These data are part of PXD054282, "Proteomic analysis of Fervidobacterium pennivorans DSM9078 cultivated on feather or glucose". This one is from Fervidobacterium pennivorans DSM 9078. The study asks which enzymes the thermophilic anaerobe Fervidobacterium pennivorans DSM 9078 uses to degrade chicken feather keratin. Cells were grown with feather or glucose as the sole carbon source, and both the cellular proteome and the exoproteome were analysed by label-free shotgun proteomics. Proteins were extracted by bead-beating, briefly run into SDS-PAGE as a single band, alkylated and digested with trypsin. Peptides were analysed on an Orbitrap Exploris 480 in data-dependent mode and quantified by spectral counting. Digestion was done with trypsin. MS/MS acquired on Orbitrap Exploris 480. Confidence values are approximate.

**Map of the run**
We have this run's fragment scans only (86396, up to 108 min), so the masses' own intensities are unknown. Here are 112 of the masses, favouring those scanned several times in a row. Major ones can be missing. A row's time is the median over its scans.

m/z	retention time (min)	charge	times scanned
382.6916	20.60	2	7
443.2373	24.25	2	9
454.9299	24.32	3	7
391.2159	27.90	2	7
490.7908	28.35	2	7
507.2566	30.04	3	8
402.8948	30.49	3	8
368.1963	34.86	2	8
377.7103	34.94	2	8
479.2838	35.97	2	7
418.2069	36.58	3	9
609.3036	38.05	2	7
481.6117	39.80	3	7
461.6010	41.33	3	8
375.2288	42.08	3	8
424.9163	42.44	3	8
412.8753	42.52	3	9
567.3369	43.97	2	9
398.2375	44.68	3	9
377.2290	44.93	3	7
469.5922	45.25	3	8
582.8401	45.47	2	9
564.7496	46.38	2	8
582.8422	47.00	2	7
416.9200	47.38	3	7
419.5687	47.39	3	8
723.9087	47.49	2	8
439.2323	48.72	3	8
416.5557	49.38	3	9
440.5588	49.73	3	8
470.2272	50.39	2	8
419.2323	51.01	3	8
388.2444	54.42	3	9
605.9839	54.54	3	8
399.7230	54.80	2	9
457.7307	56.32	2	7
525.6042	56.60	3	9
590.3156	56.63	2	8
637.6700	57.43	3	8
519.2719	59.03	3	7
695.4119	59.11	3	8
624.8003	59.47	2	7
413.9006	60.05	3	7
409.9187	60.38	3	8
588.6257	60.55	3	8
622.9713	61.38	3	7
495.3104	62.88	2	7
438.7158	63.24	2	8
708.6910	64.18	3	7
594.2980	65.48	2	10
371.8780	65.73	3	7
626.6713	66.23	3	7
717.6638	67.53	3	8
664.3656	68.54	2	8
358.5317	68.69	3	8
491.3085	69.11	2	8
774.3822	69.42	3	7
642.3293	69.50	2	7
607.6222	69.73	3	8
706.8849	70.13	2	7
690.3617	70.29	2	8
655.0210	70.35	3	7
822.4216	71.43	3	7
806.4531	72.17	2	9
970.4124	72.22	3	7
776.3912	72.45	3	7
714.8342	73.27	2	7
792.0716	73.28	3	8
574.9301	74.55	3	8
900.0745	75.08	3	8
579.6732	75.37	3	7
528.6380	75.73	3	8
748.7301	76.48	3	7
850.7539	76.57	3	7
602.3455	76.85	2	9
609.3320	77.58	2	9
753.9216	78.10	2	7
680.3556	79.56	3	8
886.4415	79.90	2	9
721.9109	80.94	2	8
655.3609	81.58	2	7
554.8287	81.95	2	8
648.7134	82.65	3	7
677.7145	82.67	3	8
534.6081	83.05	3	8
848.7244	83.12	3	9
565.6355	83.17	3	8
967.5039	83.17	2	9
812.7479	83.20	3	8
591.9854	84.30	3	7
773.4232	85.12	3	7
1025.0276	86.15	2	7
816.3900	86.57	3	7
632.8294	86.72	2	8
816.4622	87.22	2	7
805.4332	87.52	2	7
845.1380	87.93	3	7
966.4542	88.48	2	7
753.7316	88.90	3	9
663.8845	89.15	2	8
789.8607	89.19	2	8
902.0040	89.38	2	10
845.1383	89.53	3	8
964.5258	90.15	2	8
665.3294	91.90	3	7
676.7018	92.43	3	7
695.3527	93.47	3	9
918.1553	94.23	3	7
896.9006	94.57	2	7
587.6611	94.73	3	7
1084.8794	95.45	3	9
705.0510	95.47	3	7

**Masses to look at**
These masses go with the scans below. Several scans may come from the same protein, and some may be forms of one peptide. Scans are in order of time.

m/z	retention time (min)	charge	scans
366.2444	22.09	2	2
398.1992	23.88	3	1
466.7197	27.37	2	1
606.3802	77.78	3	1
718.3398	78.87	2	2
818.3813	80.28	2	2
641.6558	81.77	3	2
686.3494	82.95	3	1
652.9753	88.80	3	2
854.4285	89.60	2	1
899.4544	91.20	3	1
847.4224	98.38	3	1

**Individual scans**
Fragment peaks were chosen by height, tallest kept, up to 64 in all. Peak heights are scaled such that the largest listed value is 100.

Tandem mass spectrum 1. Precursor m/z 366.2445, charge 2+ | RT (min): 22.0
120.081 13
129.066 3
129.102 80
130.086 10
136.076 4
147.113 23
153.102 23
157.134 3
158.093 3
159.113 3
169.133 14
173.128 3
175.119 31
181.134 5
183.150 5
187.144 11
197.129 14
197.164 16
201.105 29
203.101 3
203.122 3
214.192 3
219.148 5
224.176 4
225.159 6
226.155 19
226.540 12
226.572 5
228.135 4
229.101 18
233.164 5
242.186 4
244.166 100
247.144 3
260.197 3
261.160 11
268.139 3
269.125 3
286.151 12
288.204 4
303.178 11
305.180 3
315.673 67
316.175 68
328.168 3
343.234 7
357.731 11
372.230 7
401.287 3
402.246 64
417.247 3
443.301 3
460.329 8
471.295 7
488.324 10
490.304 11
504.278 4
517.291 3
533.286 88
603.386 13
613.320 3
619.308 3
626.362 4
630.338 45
Proposed sequence: no confident match

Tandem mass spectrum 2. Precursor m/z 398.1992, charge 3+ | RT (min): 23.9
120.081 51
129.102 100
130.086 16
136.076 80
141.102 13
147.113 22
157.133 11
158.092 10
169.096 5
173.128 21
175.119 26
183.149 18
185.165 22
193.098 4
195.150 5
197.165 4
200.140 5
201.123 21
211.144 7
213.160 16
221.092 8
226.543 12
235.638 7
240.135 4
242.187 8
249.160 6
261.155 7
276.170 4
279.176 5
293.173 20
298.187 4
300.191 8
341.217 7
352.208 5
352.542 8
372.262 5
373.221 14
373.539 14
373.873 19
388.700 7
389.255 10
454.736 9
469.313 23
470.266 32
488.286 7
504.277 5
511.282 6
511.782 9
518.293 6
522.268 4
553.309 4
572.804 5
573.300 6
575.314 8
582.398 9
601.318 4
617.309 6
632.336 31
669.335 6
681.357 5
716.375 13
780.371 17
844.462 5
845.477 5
Proposed sequence: not identified

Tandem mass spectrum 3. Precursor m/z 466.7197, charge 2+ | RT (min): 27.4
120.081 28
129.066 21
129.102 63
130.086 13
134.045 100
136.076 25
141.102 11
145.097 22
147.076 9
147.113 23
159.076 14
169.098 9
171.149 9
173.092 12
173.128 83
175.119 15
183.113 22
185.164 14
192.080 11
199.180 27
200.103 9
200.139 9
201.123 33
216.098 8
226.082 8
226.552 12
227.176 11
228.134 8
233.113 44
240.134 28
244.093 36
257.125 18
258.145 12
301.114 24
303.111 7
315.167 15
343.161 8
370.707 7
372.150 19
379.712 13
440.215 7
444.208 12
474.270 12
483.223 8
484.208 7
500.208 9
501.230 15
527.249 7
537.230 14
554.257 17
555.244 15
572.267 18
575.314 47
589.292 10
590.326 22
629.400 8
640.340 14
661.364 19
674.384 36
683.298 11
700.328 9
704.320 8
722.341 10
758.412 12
Proposed sequence: SLNEGAQVD (0.99)
Explained peaks:
y1	134.045
y2	233.113
b2	201.123
b3	315.167
b4	444.208
b5	501.230
b6	572.267
b7	700.328
y3-H2O	343.161
b2-H2O	183.113
b5-H2O	483.223
b5-NH3	484.208
b6-H2O	554.257
b6-NH3	555.244
b7-NH3	683.298
a2	173.128
internal GAQ	257.125
internal NEG	301.114
internal NEGA	372.150

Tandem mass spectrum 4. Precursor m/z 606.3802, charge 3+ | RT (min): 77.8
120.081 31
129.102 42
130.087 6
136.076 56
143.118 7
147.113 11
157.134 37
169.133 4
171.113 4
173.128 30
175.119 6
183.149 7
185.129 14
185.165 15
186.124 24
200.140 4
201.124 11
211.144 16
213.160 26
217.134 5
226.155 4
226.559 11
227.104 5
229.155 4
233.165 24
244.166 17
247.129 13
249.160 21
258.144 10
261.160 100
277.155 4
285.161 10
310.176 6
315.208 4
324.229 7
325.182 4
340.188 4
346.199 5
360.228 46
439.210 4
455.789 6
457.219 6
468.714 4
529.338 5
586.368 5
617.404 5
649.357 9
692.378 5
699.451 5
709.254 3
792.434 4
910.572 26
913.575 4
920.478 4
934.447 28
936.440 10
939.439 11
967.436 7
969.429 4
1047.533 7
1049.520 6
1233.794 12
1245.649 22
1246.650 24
Proposed sequence: SIGINVPIIPGVKPVVSK (0.90)
Explained peaks:
y1	147.113
y5	529.338
y9	910.572
y9++	455.789
y12	1233.794
y12++	617.404
b2	201.124
b3	258.144
y1-H2O	129.102
y1-NH3	130.087
a2	173.128

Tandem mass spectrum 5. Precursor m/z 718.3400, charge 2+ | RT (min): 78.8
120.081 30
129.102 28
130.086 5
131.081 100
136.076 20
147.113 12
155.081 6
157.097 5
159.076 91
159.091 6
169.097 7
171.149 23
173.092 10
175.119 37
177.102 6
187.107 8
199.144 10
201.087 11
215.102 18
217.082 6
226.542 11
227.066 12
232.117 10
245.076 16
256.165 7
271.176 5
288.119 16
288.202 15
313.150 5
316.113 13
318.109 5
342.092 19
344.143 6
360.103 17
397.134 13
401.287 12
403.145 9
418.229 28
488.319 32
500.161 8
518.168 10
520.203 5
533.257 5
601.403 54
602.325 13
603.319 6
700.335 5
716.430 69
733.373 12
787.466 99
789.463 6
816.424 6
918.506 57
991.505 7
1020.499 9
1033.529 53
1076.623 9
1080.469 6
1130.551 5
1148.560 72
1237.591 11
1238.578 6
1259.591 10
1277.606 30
Proposed sequence: SAEDDMADLSILR (0.99)
Explained peaks:
y1	175.119
y2	288.202
y3	401.287
y4	488.319
y5	601.403
y6	716.430
y7	787.466
y8	918.506
y9	1033.529
y10	1148.560
y11	1277.606
b2	159.076
b3	288.119
b4	403.145
b5	518.168
y2-NH3	271.176
y10-H2O	1130.551
y11-H2O	1259.591
b5-H2O	500.161
a2	131.081
internal AE-CO	173.092
internal AE	201.087
internal ED-CO	217.082
internal ED-H2O	227.066
internal ED	245.076
internal AED	316.113
internal DMA	318.109
internal EDD-H2O	342.092
internal EDD	360.103

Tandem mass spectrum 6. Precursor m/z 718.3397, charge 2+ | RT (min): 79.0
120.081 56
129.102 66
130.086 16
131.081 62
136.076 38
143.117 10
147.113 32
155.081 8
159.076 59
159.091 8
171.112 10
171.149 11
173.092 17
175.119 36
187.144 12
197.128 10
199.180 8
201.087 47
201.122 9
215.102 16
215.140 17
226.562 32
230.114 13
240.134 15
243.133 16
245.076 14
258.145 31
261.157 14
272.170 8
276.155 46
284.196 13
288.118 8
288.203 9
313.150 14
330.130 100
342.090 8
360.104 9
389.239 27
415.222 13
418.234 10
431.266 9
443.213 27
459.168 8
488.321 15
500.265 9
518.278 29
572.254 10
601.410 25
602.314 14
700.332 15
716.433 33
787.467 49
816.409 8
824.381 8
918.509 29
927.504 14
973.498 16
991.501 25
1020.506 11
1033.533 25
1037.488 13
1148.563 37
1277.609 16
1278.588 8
Same precursor as scan 5 and at about the same time. Shared peaks include that scan's y4, y5, y6, y7, y8, y9, y10 and y11.
Proposed sequence: SAEDDMADLSILR (0.99)
Explained peaks:
y1	175.119
y2	288.203
y4	488.321
y5	601.410
y6	716.433
y7	787.467
y8	918.509
y9	1033.533
y10	1148.563
y11	1277.609
b2	159.076
b3	288.118
a2	131.081
internal EDD	360.104

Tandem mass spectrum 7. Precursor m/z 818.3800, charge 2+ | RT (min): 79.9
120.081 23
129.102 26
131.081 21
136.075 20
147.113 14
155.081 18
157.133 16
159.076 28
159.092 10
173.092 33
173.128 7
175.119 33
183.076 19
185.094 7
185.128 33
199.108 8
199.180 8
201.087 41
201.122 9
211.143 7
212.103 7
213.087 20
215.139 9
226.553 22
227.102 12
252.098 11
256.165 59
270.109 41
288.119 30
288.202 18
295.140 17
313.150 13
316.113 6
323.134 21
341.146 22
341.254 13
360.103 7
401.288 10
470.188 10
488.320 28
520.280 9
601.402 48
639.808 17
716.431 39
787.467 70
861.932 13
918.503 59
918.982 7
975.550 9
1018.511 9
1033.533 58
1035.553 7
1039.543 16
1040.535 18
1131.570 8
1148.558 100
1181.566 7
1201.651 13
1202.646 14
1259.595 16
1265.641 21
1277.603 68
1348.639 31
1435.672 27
Compared with scan 5, this peptide measures about 200.08 Da heavier. The peaks in common include that scan's y4, y5, y6, y7, y8, y9, y10 and y11.
Proposed sequence: EASAEDDMADLSILR (0.99)
Explained peaks:
y1	175.119
y2	288.202
y3	401.288
y4	488.320
y5	601.402
y6	716.431
y7	787.467
y8	918.503
y9	1033.533
y10	1148.558
y11	1277.603
y12	1348.639
y13	1435.672
b2	201.087
b3	288.119
y11-H2O	1259.595
b2-H2O	183.076
b3-H2O	270.109
b4-H2O	341.146
b5-H2O	470.188
a2	173.092
internal AS-CO	131.081
internal AS	159.076
internal LS-CO	173.128
internal LS	201.122
internal AED	316.113
internal EDD	360.103

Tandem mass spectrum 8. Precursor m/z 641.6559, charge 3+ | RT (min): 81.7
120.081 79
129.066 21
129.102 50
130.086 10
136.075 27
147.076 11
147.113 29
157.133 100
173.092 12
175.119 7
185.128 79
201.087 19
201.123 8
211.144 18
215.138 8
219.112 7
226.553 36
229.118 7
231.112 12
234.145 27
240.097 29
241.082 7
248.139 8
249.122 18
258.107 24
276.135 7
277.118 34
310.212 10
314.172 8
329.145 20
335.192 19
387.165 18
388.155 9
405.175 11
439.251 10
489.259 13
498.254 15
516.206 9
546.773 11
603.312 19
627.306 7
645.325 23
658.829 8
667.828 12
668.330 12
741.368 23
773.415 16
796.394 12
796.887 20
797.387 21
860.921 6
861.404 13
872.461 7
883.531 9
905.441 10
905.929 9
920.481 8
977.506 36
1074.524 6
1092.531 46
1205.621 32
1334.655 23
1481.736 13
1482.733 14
Proposed sequence: LAEQFEIDGFKFYTSK (0.99)
Explained peaks:
y1	147.113
y2	234.145
y3	335.192
y4	498.254
y5	645.325
y6	773.415
y7	920.481
y8	977.506
y8++	489.259
y9	1092.531
y9++	546.773
y10	1205.621
y10++	603.312
y11	1334.655
y11++	667.828
y12	1481.736
y12++	741.368
y15++	905.441
b2	185.128
b3	314.172
y1-H2O	129.102
y1-NH3	130.086
y5-H2O	627.306
y9-H2O	1074.524
y11-H2O++	658.829
y13-H2O++	796.394
y13-NH3++	796.887
y14-H2O++	860.921
y14-NH3++	861.404
a2	157.133
internal AE-CO	173.092
internal AE	201.087
internal ID-CO	201.123
internal ID	229.118
internal EQ-H2O	240.097
internal QF-CO	248.139
internal FE-CO	249.122
internal EQ	258.107
internal QF	276.135
internal FE	277.118
internal AEQ	329.145
internal EQF-H2O	387.165
internal EQF	405.175
Imm-F	120.081
Imm-Y	136.075
y11++ M+1	668.330
y13-NH3++ M+1	797.387
y12 M+1	1482.733

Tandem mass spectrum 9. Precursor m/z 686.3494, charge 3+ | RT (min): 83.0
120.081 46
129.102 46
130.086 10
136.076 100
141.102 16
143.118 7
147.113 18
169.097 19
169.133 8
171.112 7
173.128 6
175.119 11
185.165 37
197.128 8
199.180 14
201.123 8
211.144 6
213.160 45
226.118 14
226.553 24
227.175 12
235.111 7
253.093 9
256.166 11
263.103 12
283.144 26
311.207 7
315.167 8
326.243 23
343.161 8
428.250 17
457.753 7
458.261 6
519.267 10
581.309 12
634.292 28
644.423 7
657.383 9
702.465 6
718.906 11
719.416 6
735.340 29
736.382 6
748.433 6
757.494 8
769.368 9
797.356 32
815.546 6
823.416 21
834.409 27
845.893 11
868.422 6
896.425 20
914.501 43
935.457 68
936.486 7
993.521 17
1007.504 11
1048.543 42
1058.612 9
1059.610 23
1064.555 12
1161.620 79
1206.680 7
Proposed sequence: unidentified

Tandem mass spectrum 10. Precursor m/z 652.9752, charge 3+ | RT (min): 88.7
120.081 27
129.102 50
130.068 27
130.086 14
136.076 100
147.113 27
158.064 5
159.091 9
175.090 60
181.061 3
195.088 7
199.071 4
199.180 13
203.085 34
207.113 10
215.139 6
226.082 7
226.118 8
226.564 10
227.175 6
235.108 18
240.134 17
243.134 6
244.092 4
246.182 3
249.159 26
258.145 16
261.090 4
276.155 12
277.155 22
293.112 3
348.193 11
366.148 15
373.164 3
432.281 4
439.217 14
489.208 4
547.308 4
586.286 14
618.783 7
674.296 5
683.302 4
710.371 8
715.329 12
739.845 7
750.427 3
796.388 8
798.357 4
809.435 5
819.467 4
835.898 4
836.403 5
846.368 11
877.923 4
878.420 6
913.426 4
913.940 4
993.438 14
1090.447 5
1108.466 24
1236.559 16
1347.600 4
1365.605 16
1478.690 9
Proposed sequence: MAYLIEKDFMEFYEK (0.99)
Explained peaks:
y1	147.113
y2	276.155
y3	439.217
y4	586.286
y5	715.329
y6	846.368
y7	993.438
y8	1108.466
y9	1236.559
y9++	618.783
y10	1365.605
y10++	683.302
y11	1478.690
y11++	739.845
y12++	796.388
y13++	877.923
b2	203.085
b3	366.148
y1-H2O	129.102
y1-NH3	130.086
y2-H2O	258.145
y2-NH3++	130.068
y8-H2O	1090.447
y10-H2O	1347.600
y10-H2O++	674.296
a2	175.090
internal LI-CO	199.180
internal AY-CO	207.113
internal IE-CO	215.139
internal LI	227.175
internal AY	235.108
internal IE	243.134
internal YL-CO	249.159
internal ME	261.090
internal YL	277.155
internal YE	293.112
internal AYL	348.193
Imm-F	120.081
Imm-Y	136.076
y13++ M+1	878.420

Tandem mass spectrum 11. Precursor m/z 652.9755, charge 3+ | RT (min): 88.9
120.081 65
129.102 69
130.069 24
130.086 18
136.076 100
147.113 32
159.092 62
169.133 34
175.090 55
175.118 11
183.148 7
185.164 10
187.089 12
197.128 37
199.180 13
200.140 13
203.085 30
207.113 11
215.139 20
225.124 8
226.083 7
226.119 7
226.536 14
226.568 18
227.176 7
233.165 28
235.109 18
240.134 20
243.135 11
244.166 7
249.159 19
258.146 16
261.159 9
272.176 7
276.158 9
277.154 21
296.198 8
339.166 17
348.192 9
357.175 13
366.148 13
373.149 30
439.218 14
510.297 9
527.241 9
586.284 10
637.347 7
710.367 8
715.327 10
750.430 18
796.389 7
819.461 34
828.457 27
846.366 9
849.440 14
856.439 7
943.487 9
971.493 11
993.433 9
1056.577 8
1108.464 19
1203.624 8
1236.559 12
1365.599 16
The same precursor as scan 10 and at about the same time. The peaks in common include that scan's y4, y5, y6, y7, y8, y9, y10 and y12++.
Proposed sequence: MAYLIEKDFMEFYEK (0.99)
Explained peaks:
y1	147.113
y2	276.158
y3	439.218
y4	586.284
y5	715.327
y6	846.366
y7	993.433
y8	1108.464
y9	1236.559
y10	1365.599
y12++	796.389
b2	203.085
b3	366.148
y1-H2O	129.102
y1-NH3	130.086
y2-H2O	258.146
y2-NH3++	130.069
a2	175.090
internal AYL	348.192
Imm-F	120.081
Imm-Y	136.076

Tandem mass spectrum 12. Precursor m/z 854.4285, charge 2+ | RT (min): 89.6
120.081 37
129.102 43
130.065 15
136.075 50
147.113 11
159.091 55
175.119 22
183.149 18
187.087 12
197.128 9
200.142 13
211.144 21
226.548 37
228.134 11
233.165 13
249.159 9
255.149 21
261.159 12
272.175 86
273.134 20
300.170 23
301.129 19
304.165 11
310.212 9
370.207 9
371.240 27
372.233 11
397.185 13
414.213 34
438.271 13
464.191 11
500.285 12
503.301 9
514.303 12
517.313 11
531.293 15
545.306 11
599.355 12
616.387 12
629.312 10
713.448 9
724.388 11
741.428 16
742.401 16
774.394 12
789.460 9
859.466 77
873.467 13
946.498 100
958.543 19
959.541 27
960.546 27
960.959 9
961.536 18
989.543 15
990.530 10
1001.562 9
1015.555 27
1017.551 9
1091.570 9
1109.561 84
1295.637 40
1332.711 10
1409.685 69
Proposed sequence: no peptide assigned

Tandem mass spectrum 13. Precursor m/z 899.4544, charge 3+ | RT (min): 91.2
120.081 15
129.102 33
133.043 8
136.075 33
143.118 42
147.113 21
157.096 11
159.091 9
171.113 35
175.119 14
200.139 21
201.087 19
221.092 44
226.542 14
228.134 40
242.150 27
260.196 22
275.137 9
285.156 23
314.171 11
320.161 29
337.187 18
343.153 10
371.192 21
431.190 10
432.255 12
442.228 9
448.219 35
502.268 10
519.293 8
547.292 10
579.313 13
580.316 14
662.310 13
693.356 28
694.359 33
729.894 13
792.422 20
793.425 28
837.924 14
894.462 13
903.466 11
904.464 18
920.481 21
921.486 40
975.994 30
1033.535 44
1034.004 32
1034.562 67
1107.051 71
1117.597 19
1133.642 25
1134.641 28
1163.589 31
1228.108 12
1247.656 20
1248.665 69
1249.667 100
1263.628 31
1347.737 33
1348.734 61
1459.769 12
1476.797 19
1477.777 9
Proposed sequence: AVAEIFDYLAQMEKEHTEFIRR (0.90)
Explained peaks:
y1	175.119
y13++	837.924
y14++	894.462
y15++	975.994
y17++	1107.051
y18++	1163.589
y19++	1228.108
y20++	1263.628
b2	171.113
b3	242.150
b4	371.192
a2	143.118
internal AEI	314.171
Imm-F	120.081
Imm-Y	136.075

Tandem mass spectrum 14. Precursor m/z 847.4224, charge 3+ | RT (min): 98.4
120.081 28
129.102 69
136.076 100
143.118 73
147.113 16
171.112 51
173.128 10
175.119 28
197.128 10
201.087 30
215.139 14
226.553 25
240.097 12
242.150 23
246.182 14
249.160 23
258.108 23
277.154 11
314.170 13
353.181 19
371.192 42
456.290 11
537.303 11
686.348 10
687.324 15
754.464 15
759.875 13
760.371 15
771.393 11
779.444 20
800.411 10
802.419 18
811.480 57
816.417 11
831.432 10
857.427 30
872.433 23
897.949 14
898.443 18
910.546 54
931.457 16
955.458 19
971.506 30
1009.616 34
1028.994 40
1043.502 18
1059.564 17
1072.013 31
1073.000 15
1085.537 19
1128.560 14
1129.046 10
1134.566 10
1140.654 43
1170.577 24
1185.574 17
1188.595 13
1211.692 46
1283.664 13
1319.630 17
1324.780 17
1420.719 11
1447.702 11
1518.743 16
Against scan 13, the neutral mass is about 156.10 Da lighter. Shared peaks include that scan's b2, b3, b4 and y1. Moved by the same mass, divided by the ion's charge: that scan's y13++ to 759.875 (y12++ here), y14++ to 816.417 (y13++ here), y15++ to 897.949 (y14++ here), y17++ to 1028.994 (y16++ here), y18++ to 1085.537 (y17++ here).
Proposed sequence: AVAEIFDYLAQMEKEHTEFIR (0.99)
Explained peaks:
y1	175.119
y6	802.419
y7	931.457
y8	1059.564
y9	1188.595
y10	1319.630
y11	1447.702
y12	1518.743
y12++	759.875
y13++	816.417
y14++	897.949
y15++	955.458
y16++	1028.994
y17++	1085.537
y19++	1185.574
b2	171.112
b3	242.150
b4	371.192
y9-H2O	1170.577
b4-H2O	353.181
a2	143.118
internal AE	201.087
internal YL-CO	249.160
internal YL	277.154
internal AEI	314.170
Imm-F	120.081
Imm-Y	136.076
y12++ M+1	760.371
y14++ M+1	898.443
Probably co-isolated: EQLLAMVVGGIQAPIR [z=2] - b2 258.108, y4 456.290, y8 811.480, y9 910.546, y10 1009.616, y11 1140.654, y12 1211.692, y13 1324.780

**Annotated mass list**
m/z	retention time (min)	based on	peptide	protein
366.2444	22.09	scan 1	unlabelled	-
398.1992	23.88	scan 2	unlabelled	-
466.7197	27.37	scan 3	SLNEGAQVD	Rubrerythrin diiron-binding domain-containing protein (H9UEW3)
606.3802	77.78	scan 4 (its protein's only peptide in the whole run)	SIGINVPIIPGVKPVVSK	Methylenetetrahydrofolate reductase (H9UDX7) (rests on one peptide)
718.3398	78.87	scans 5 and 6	SAEDDMADLSILR	Rubrerythrin diiron-binding domain-containing protein (H9UEW3)
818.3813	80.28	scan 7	EASAEDDMADLSILR	Rubrerythrin diiron-binding domain-containing protein (H9UEW3)
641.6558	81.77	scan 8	LAEQFEIDGFKFYTSK	Rubrerythrin diiron-binding domain-containing protein (H9UEW3)
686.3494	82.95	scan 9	unlabelled	-
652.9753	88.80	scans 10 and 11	MAYLIEKDFMEFYEK	Rubrerythrin diiron-binding domain-containing protein (H9UEW3)
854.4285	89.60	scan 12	unlabelled	-
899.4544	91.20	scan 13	AVAEIFDYLAQMEKEHTEFIRR	Rubrerythrin diiron-binding domain-containing protein (H9UEW3)
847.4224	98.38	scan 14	AVAEIFDYLAQMEKEHTEFIR	Rubrerythrin diiron-binding domain-containing protein (H9UEW3)

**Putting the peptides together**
- Scans 3, 5, 6, 7, 8, 10, 11, 13 and 14: 7 peptides of Rubrerythrin diiron-binding domain-containing protein (Ferpe_2009, H9UEW3). These scans cover residues 7-22, 30-51, 55-63 and 84-113 of its 161 residues.